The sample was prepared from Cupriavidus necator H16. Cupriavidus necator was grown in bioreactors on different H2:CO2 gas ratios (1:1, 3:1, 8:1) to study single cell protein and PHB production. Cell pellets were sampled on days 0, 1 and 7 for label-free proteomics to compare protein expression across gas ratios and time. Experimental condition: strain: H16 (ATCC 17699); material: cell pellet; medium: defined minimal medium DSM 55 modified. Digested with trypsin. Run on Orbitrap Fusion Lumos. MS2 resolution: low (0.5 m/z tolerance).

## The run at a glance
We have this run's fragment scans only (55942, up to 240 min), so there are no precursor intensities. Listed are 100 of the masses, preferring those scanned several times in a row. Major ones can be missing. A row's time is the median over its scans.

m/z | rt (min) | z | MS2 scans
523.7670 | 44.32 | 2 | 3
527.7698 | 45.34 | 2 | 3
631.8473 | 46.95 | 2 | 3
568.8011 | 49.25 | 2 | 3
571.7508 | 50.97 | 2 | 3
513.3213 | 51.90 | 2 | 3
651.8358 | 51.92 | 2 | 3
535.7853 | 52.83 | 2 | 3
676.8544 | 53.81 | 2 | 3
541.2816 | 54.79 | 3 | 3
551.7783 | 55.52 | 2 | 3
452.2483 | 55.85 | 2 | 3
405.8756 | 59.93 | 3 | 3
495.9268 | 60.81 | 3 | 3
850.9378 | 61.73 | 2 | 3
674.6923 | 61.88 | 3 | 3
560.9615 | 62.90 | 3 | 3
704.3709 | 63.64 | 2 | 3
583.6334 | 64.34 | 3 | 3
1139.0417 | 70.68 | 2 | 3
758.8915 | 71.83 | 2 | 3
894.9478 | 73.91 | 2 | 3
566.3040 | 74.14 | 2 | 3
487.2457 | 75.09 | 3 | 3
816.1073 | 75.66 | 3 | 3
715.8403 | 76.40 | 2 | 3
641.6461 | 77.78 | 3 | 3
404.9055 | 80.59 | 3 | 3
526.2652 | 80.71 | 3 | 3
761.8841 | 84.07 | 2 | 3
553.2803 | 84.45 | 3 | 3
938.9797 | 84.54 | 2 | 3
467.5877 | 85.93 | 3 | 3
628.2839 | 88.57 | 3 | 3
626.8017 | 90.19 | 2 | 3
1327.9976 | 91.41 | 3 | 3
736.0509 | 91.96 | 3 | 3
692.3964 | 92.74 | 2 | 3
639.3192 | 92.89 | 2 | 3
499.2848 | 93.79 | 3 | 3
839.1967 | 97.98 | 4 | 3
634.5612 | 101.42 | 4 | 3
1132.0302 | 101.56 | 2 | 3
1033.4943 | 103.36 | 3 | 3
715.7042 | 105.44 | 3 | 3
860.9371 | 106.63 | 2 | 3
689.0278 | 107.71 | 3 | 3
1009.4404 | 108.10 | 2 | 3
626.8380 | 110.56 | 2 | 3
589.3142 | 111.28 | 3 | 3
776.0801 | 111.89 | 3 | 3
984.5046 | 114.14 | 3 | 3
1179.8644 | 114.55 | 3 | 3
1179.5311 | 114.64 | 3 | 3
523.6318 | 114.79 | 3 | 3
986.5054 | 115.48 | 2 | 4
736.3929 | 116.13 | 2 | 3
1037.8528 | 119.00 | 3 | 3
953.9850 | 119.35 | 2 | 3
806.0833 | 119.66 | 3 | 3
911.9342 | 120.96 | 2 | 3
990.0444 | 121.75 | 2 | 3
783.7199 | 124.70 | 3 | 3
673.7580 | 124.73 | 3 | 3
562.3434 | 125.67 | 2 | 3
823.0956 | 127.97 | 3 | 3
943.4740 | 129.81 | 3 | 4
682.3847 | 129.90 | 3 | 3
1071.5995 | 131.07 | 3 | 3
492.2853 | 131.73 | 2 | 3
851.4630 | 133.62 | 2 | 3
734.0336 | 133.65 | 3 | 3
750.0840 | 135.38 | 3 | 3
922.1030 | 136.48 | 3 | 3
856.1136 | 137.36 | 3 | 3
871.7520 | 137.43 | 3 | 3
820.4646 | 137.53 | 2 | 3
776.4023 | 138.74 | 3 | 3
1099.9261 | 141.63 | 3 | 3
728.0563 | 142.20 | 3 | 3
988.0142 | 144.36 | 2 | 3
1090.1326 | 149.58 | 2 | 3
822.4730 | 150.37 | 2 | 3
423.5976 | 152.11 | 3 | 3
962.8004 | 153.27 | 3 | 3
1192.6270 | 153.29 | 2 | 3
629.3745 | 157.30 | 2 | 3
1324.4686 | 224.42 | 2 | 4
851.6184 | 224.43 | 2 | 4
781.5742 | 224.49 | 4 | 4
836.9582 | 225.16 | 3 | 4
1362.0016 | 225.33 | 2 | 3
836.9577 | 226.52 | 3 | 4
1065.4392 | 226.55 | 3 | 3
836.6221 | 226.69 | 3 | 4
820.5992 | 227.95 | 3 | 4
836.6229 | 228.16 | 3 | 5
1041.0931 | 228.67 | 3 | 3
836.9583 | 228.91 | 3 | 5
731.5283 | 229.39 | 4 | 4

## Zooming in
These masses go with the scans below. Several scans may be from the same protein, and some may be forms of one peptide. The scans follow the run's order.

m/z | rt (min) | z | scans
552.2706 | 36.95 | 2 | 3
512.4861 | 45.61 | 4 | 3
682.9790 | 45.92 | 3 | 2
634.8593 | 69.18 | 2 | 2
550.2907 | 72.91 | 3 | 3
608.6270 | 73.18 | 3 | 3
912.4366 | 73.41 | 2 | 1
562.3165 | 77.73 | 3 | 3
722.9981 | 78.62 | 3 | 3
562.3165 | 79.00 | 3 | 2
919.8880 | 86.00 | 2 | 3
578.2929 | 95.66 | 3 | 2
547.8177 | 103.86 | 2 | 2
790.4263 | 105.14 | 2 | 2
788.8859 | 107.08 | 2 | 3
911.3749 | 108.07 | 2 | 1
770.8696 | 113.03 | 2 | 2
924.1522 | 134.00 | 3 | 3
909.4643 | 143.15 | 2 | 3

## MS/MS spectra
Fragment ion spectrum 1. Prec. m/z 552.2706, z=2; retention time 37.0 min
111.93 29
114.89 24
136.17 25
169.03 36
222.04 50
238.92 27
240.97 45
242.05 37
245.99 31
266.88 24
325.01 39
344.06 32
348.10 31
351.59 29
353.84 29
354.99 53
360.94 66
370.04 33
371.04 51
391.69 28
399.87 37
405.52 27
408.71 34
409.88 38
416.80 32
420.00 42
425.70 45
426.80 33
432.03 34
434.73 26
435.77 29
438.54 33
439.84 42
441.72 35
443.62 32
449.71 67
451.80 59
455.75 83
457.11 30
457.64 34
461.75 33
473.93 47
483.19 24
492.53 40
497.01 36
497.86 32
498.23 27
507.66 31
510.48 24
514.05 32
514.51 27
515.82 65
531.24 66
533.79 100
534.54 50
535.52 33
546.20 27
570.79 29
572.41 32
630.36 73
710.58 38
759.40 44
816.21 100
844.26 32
Possible peptides:
#1 GTEGEVVADAR	99%
Source protein: Anthranilate phosphoribosyltransferase (trpD2, Q0KER4)
Fragment annotation: y2 (245.99), y3 (360.94), y8^2 (408.71), y4 (432.03), b5 (473.93), y5 (531.24), y6 (630.36), y7 (759.40), y8 (816.21)

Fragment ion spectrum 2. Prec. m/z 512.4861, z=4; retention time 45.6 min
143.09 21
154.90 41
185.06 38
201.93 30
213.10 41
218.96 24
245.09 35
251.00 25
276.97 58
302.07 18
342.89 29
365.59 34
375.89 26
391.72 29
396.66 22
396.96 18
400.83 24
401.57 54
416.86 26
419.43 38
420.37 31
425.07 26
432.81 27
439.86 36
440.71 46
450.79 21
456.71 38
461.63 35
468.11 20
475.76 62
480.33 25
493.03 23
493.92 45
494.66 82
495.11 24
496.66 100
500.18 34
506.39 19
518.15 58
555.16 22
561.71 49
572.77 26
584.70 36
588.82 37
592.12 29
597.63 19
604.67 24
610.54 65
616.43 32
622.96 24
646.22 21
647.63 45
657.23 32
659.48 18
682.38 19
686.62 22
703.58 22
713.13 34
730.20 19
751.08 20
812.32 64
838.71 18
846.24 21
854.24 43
Possible peptides:
#1 AM[+15.9949]M[+15.9949]EQLQHEDVVDREGK	99%
Source protein: DNA-directed RNA polymerase subunit beta' (rpoC, Q0K607)
Fragment annotation: b2 (218.96), y12^3 (475.76), y15^3 (610.54), y16^3 (659.48), y12^2 (713.13)

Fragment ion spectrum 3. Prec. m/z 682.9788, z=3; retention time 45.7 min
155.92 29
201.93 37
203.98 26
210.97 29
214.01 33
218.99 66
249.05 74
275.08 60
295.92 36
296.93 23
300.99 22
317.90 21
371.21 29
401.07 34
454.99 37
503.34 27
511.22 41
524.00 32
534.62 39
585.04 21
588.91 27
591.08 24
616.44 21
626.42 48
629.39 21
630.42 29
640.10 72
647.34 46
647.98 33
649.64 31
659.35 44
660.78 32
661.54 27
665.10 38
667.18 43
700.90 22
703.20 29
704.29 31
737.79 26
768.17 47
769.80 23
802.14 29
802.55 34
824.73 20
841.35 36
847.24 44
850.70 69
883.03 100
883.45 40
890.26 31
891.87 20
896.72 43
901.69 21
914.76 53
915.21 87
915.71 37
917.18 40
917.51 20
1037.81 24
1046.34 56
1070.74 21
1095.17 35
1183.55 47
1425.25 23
Possible peptides:
#1 AM[+15.9949]M[+15.9949]EQLQHEDVVDREGK	99%
Source protein: DNA-directed RNA polymerase subunit beta' (rpoC, Q0K607)
Fragment annotation: y2 (203.98), b2 (218.99), y9^2 (524.00), y16^3 (659.35), y6 (703.20), y7 (802.55), y14^2 (841.35), y15^2 (915.21), y8 (917.18), y9 (1046.34), y10 (1183.55)

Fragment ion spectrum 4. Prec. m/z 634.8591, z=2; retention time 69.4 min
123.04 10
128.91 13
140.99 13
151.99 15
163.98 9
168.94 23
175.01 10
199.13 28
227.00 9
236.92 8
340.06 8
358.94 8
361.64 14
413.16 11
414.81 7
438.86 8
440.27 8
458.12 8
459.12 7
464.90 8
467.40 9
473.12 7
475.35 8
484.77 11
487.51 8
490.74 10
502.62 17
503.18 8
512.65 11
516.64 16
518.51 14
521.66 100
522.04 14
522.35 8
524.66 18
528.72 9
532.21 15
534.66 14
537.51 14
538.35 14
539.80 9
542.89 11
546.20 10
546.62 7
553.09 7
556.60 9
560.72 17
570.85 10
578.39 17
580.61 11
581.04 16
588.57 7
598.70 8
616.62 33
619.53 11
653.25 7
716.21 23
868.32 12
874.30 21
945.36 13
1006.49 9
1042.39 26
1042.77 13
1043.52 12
Possible peptides:
#1 LIPAGTGLAYHR	99%
Source protein: DNA-directed RNA polymerase subunit beta' (rpoC, Q0K607)
Fragment annotation: y1 (175.01), a2 (199.13), b2 (227.00), y3-NH3 (458.12), y9^2 (473.12), y10^2 (521.66), y4 (546.20), b6 (553.09), y11^2 (578.39), y6 (716.21), y8 (874.30), y9 (945.36), y10 (1042.39)

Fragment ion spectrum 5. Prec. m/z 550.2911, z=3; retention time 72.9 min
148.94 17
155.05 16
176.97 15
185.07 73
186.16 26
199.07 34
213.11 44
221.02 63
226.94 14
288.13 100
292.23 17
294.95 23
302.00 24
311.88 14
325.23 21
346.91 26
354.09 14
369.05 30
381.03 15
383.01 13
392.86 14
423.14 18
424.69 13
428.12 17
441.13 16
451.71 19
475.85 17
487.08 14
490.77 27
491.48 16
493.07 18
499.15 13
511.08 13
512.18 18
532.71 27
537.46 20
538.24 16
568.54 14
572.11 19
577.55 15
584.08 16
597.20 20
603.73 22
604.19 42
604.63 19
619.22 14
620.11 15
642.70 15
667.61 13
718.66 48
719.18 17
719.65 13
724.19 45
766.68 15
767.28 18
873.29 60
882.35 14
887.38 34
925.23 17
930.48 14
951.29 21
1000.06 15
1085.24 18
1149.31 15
Possible peptides:
#1 VLTEAAIM[+15.9949]GKTDDLR	99%
Source protein: DNA-directed RNA polymerase subunit beta' (rpoC, Q0K607)
Fragment annotation: a2 (185.07), b2 (213.11), y2 (288.13), b8^2 (423.14), b9^2 (451.71), y9^2 (532.71), y10^2 (568.54), y11^2 (604.19), y5 (619.22), y13^2 (718.66), y8 (951.29)

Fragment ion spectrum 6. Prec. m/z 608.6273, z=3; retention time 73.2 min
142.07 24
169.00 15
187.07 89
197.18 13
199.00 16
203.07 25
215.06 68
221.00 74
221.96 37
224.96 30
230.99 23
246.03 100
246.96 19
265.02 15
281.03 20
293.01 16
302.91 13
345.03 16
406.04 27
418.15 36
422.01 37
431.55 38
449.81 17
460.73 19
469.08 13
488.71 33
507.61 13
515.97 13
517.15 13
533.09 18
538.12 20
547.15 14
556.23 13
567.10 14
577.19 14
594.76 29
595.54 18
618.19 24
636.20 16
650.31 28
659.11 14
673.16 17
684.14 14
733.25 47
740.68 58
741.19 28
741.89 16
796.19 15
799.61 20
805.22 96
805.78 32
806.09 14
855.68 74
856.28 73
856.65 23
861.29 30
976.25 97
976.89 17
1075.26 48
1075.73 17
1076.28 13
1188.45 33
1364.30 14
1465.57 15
Possible peptides:
#1 ITEYELVDKDAEGDAR	99%
Source protein: DNA-directed RNA polymerase subunit beta' (rpoC, Q0K607)
Fragment annotation: a2 (187.07), b2 (215.06), y2 (246.03), y4 (418.15), y8^2 (431.55), y9^2 (488.71), y10^2 (538.12), y5 (547.15), y11^2 or b10-H2O^2 (594.76), y6 (618.19), b5 (636.20), y12-H2O^2 (650.31), y12^2 (659.11), y7 (733.25), y13^2 (740.68), y14^2 (805.22), y15^2 (855.68), y8 (861.29), y9 (976.25), y10 (1075.26), y11 (1188.45)

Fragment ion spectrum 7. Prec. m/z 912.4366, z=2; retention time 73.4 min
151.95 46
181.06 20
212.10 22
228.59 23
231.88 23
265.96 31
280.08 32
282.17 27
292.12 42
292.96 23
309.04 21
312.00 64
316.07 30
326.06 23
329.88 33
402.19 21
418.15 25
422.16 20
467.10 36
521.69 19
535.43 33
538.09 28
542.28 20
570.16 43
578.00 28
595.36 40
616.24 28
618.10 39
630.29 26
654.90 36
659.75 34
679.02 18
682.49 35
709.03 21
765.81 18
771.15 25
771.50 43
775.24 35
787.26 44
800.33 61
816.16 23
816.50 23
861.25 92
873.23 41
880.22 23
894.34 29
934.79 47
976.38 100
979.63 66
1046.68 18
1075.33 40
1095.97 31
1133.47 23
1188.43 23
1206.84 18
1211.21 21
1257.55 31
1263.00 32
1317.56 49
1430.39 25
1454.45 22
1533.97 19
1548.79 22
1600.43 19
The same neutral mass as scan 6, at another charge and at about the same time. The peaks in common include that scan's y4, y6, y8, y9, y10, y10^2 and y11.
Possible peptides:
#1 ITEYELVDKDAEGDAR	90%
Source protein: DNA-directed RNA polymerase subunit beta' (rpoC, Q0K607)
Fragment annotation: a3 (316.07), b3-H2O (326.06), y4 (418.15), y8-H2O^2 (422.16), y10^2 (538.09), y6 (618.10), y12^2 (659.75), y8 (861.25), y9 (976.38), y10 (1075.33), y11 (1188.43), y12 (1317.56)

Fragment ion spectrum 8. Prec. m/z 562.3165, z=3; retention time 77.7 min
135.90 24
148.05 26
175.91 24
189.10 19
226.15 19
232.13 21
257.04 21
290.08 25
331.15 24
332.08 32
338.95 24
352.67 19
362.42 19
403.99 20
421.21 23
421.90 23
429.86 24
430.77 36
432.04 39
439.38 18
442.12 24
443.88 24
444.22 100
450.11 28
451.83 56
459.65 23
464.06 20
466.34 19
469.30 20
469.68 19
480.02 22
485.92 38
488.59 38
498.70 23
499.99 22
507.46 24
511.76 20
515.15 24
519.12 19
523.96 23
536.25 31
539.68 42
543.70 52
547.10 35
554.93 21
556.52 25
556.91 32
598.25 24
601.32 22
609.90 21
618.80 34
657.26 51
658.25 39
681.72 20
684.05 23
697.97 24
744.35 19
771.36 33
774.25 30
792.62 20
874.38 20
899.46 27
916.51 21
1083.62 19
Possible peptides:
#1 TDDLRGLKENVIVGR	99%
Source protein: DNA-directed RNA polymerase subunit beta' (rpoC, Q0K607)
Fragment annotation: a2 (189.10), y2 (232.13), y3 (331.15), b3 (332.08), y4 (444.22), b8^2 (450.11), precursor-H2O^3 (556.52), b5 (601.32), y6 (657.26), b7 (771.36), y14^2 (792.62), b8 (899.46)

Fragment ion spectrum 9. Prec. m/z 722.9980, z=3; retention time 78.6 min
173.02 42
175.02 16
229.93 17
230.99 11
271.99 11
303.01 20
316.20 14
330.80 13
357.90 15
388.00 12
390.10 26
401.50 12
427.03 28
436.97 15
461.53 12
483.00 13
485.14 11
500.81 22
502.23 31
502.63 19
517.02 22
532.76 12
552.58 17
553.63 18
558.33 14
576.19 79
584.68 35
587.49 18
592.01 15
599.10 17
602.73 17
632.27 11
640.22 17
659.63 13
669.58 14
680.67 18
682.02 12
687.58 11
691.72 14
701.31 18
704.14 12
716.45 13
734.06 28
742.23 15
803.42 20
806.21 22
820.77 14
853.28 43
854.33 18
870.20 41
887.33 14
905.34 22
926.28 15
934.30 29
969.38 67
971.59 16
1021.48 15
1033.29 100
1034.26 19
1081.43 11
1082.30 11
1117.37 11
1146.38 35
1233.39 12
Possible peptides:
#1 TVKQESFNSIYM[+15.9949]M[+15.9949]ADSGAR	98%
Source protein: DNA-directed RNA polymerase subunit beta' (rpoC, Q0K607)
Fragment annotation: a2 (173.02), y1 (175.02), y3 (303.01), y4 (390.10), b9-H2O^2 (502.23), y9^2 (517.02), y6 (576.19), b11-H2O^2 (640.22), y8 (870.20), b8 (934.30), b9 (1021.48), y9 (1033.29), y9 iso1 (1034.26), y10 (1146.38), y11 (1233.39)

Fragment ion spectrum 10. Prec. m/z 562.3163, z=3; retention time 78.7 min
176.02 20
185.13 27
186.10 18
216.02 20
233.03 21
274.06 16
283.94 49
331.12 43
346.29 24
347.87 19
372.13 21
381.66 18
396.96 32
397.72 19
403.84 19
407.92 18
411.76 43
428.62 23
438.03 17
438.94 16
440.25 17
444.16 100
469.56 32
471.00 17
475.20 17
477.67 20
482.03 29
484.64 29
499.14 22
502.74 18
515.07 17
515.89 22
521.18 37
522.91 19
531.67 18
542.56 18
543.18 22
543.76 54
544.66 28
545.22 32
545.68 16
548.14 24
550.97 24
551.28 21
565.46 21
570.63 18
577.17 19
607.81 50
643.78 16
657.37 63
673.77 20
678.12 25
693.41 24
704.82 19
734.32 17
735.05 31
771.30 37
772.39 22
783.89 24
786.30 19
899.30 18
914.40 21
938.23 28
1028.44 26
Same precursor as scan 8. Recurring here: scan 8's b7, y3, y4 and y6.
Possible peptides:
#1 TDDLRGLKENVIVGR	99%
Source protein: DNA-directed RNA polymerase subunit beta' (rpoC, Q0K607)
Fragment annotation: y3 (331.12), y4 (444.16), y5 (543.18), y6 (657.37), y13^2 (735.05), b7 (771.30), b7 iso1 (772.39), y7 (786.30), y8 (914.40), b9 (1028.44)

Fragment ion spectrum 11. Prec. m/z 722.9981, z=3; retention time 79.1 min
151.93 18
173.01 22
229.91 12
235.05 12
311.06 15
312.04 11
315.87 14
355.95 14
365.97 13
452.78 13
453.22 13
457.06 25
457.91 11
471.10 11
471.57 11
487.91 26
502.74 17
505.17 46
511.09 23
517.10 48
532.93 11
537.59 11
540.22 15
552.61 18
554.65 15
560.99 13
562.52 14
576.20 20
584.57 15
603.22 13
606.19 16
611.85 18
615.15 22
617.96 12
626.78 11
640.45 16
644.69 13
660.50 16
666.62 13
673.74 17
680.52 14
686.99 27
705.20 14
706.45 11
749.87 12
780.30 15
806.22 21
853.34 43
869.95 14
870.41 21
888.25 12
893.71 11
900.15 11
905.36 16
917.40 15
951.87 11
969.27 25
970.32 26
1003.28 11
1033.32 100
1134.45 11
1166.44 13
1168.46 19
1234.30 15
The same precursor as scan 9. Shared peaks include that scan's y6, y8 and y9^2.
Possible peptides:
#1 TVKQESFNSIYM[+15.9949]M[+15.9949]ADSGAR	90%
Source protein: DNA-directed RNA polymerase subunit beta' (rpoC, Q0K607)
Fragment annotation: a2 (173.01), b3-H2O (311.06), b4 (457.06), b4 iso1 (457.91), y5 (505.17), b9^2 (511.09), y9^2 (517.10), y6 (576.20), b11-H2O^2 (640.45), y7-H2O (705.20), y8-NH3 (853.34), y8 (870.41), b8-NH3 (917.40), y9 or y18^2 (1033.32), b10 (1134.45)

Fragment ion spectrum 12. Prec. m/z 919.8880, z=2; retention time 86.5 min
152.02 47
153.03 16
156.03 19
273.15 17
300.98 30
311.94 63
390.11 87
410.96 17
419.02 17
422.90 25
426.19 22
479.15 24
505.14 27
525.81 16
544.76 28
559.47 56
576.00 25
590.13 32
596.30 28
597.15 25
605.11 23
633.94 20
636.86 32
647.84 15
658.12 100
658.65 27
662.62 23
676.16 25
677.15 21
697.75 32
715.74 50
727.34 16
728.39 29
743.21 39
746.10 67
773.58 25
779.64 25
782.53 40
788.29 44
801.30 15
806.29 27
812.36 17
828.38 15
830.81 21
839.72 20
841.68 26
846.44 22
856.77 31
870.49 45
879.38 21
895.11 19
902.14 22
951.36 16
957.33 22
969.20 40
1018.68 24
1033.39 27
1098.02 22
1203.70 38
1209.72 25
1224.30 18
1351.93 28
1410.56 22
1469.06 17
Possible peptides:
#1 QESFNSIYM[+15.9949]M[+15.9949]ADSGAR	90%
Source protein: DNA-directed RNA polymerase subunit beta' (rpoC, Q0K607)
Fragment annotation: y4 (390.11), y5 (505.14), b6-NH3 (676.16), b7-H2O (788.29), b7 (806.29), b8-H2O (951.36), y9 (1033.39)

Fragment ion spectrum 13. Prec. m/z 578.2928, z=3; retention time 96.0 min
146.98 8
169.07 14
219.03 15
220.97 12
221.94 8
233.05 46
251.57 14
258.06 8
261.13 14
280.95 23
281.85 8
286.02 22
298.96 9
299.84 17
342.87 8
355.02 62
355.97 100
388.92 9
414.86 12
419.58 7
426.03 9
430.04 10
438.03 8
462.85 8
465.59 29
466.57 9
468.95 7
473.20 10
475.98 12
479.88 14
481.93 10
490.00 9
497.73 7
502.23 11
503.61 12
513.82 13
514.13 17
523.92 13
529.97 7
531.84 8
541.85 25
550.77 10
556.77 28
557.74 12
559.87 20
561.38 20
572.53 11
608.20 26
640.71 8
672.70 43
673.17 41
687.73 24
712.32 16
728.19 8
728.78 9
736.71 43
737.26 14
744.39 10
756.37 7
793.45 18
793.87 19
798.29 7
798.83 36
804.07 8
Possible peptides:
#1 M[+15.9949]LQEAVDSLLDNGRR	99%
Source protein: DNA-directed RNA polymerase subunit beta' (rpoC, Q0K607)
Fragment annotation: a2 (233.05), b2 (261.13), y4 or b9^2 (502.23), y12^2 (672.70), y13^2 (736.71), y14^2 (793.45)

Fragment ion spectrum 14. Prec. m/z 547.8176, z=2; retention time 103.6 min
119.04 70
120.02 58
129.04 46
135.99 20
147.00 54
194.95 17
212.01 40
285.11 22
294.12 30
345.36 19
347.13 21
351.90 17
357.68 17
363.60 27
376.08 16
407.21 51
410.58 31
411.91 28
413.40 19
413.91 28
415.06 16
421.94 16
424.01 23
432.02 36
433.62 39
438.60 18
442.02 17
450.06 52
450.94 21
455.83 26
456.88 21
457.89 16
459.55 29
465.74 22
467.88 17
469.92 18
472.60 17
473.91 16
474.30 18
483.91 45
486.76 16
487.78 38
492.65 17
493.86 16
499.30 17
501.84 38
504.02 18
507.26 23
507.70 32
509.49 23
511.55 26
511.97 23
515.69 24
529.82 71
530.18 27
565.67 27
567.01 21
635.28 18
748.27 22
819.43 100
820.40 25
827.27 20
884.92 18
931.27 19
Possible peptides:
#1 M[+15.9949]KALLDLFK	99%
Source protein: DNA-directed RNA polymerase subunit beta' (rpoC, Q0K607)
Fragment annotation: y1-H2O (129.04), y1 (147.00), y2 (294.12), b3 (347.13), y3 (407.21), y7^2 (410.58), y8^2 (474.30), y5 (635.28), y6 (748.27), y7 (819.43), y7 iso1 (820.40)

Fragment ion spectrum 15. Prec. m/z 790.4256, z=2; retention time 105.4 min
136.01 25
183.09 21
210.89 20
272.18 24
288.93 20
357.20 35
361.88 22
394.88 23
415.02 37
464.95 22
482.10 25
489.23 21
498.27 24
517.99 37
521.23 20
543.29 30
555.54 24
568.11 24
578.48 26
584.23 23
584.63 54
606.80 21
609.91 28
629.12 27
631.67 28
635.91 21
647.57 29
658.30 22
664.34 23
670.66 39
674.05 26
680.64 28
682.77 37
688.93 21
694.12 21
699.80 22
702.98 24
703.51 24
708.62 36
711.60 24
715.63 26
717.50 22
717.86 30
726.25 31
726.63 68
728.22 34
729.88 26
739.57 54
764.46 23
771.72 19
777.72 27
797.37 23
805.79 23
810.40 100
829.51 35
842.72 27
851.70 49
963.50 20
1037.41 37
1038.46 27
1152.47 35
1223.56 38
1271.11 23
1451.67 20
Possible peptides:
#1 GADIADVQPGALSLPR	90%
Source protein: Dipeptidase PepE (pepE1, Q0K9C5)
Fragment annotation: y2 (272.18), b4 (357.20), b6 (543.29), y14-H2O^2 (717.50), y14^2 (726.63), y8 (810.40), y10 (1037.41), y10 iso1 (1038.46), y11 (1152.47), y12 (1223.56), y14 (1451.67)

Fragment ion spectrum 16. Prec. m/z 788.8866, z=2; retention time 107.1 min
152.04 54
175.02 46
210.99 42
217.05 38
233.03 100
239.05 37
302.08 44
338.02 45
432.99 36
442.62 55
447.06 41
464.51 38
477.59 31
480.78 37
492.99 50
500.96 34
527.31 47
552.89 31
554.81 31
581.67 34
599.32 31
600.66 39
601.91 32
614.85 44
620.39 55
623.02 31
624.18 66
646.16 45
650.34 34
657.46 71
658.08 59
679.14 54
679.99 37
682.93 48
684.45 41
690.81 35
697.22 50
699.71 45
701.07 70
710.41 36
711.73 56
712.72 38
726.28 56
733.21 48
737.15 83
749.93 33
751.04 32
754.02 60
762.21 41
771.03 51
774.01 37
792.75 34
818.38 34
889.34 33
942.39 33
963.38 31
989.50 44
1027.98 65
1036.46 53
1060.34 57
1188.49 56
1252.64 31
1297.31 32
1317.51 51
Possible peptides:
#1 M[+15.9949]LQEAVDSLLDNGR	90%
Source protein: DNA-directed RNA polymerase subunit beta' (rpoC, Q0K607)
Fragment annotation: y1 (175.02), a2 (233.03), y8 (889.34), y11 (1188.49)

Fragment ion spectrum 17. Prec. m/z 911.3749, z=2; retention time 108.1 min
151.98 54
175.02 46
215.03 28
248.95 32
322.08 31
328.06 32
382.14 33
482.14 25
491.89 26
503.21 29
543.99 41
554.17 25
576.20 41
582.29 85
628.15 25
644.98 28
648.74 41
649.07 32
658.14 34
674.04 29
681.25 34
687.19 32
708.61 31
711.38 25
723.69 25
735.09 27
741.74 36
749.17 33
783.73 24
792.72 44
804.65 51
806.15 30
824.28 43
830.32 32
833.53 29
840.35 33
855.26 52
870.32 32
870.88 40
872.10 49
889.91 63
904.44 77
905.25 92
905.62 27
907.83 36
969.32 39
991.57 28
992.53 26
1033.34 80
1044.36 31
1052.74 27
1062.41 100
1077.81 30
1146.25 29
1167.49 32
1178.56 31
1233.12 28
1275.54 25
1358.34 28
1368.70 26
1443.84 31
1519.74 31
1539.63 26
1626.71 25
Compared with scan 9, this peptide measures about 345.24 Da lighter. Shared peaks include that scan's y1, y6, y8, y9 and y10.
Possible peptides:
#1 [-17.0265]-QESFNSIYM[+15.9949]M[+15.9949]ADSGAR	90%
Source protein: DNA-directed RNA polymerase subunit beta' (rpoC, Q0K607)
Fragment annotation: y1 (175.02), b3 (328.06), y6 (576.20), b6-H2O (658.14), y12^2 (674.04), y8 (870.32), y9 (1033.34), y10 (1146.25)

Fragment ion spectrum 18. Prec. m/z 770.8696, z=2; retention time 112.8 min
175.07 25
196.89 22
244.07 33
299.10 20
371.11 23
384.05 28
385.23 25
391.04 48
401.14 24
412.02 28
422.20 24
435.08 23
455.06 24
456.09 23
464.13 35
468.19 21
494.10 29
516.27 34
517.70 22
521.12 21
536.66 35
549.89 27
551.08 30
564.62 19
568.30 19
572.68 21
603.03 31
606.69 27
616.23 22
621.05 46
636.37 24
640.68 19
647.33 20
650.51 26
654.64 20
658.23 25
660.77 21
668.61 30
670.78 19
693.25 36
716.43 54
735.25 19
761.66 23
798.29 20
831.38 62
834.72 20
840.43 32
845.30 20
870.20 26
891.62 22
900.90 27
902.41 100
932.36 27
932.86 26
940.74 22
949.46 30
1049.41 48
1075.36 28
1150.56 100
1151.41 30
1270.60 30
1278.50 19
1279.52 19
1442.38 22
Possible peptides:
#1 GEGM[+15.9949]TFADISEVIR	99%
Source protein: DNA-directed RNA polymerase subunit beta' (rpoC, Q0K607)
Fragment annotation: y1 (175.07), b3 (244.07), b4 (391.04), a5 (464.13), y4 (516.27), y6 (716.43), precursor-H2O^2 (761.66), y7 (831.38), y8 (902.41), y9 (1049.41), y10 (1150.56), y10 iso1 (1151.41)

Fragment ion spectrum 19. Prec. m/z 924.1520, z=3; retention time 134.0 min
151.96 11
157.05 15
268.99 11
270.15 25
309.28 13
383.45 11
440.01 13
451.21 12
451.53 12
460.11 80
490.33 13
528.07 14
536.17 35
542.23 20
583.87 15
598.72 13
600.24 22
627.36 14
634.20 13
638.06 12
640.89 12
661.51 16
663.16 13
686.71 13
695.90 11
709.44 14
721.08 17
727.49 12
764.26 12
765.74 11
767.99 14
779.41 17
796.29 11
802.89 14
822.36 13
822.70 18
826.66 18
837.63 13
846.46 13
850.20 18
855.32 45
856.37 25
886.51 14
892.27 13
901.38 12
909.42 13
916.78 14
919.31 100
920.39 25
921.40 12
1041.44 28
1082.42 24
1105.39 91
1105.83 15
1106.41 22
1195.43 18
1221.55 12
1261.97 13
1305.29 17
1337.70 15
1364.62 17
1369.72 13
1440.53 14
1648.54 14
Possible peptides:
#1 GVLVNSGEAVGVIAAQSIGEPGTQLTM[+15.9949]R	90%
Source protein: DNA-directed RNA polymerase subunit beta' (rpoC, Q0K607)
Fragment annotation: b2 (157.05), b3 (270.15), y8^2 (460.11), y4 (536.17), b7 (627.36), b14^2 (634.20), b17-H2O^2 (767.99), y15-H2O^2 (779.41), y7 (822.36), y8-H2O (901.38), b10-NH3 (909.42), y8 (919.31), y8 iso1 (920.39), b12 (1082.42), y10 (1105.39), b13 (1195.43), y12 (1305.29), b15 (1337.70)

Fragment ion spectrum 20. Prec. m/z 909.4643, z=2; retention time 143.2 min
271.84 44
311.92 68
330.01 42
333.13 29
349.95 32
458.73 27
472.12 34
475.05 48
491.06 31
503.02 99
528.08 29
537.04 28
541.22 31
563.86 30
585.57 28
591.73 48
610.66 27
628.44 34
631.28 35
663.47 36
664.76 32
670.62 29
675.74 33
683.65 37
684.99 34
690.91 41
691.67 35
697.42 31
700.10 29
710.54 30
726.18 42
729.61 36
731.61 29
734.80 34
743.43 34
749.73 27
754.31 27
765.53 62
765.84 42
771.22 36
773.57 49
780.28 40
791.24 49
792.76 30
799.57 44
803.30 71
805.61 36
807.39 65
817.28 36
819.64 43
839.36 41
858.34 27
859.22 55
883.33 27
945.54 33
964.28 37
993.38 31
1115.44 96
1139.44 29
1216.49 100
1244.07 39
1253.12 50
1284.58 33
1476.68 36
Possible peptides:
#1 [-17.0265]-QM[+15.9949]DEVTGLSTLVVIDAK	90%
Source protein: DNA-directed RNA polymerase subunit beta' (rpoC, Q0K607)
Fragment annotation: y3 (333.13), b4 (503.02), y5-NH3 (528.08), b6-H2O (684.99), y15^2 (780.28), y8 (858.34), y9 (945.54), y11 (1115.44), y12 (1216.49)

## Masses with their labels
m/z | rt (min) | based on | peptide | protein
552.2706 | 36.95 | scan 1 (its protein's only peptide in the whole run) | GTEGEVVADAR | trpD2 (rests on one peptide)
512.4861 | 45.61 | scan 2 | AM[+15.9949]M[+15.9949]EQLQHEDVVDREGK | rpoC
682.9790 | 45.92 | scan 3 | AM[+15.9949]M[+15.9949]EQLQHEDVVDREGK | rpoC
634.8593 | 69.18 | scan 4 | LIPAGTGLAYHR | rpoC
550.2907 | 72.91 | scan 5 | VLTEAAIM[+15.9949]GKTDDLR | rpoC
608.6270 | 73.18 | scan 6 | ITEYELVDKDAEGDAR | rpoC
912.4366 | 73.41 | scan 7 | ITEYELVDKDAEGDAR | rpoC
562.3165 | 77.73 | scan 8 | TDDLRGLKENVIVGR | rpoC
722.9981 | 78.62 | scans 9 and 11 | TVKQESFNSIYM[+15.9949]M[+15.9949]ADSGAR | rpoC
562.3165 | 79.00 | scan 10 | TDDLRGLKENVIVGR | rpoC
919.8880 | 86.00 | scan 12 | QESFNSIYM[+15.9949]M[+15.9949]ADSGAR | rpoC
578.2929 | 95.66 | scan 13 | M[+15.9949]LQEAVDSLLDNGRR | rpoC
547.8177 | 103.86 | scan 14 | M[+15.9949]KALLDLFK | rpoC
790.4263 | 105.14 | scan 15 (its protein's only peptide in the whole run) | GADIADVQPGALSLPR | pepE1 (rests on one peptide)
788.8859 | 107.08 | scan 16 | M[+15.9949]LQEAVDSLLDNGR | rpoC
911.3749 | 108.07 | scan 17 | [-17.0265]-QESFNSIYM[+15.9949]M[+15.9949]ADSGAR | rpoC
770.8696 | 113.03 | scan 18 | GEGM[+15.9949]TFADISEVIR | rpoC
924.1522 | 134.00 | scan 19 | GVLVNSGEAVGVIAAQSIGEPGTQLTM[+15.9949]R | rpoC
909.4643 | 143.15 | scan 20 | [-17.0265]-QM[+15.9949]DEVTGLSTLVVIDAK | rpoC

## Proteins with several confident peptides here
- Scans 2, 3, 4, 5, 6, 7, 8, 9, 10, 11, 12, 13, 14, 16, 17, 18, 19 and 20: 13 peptides of DNA-directed RNA polymerase subunit beta' (rpoC, Q0K607). These scans cover residues 1-9, 299-313, 523-536, 553-568, 702-737, 912-939, 1056-1072 and 1337-1373 of its 1415 residues.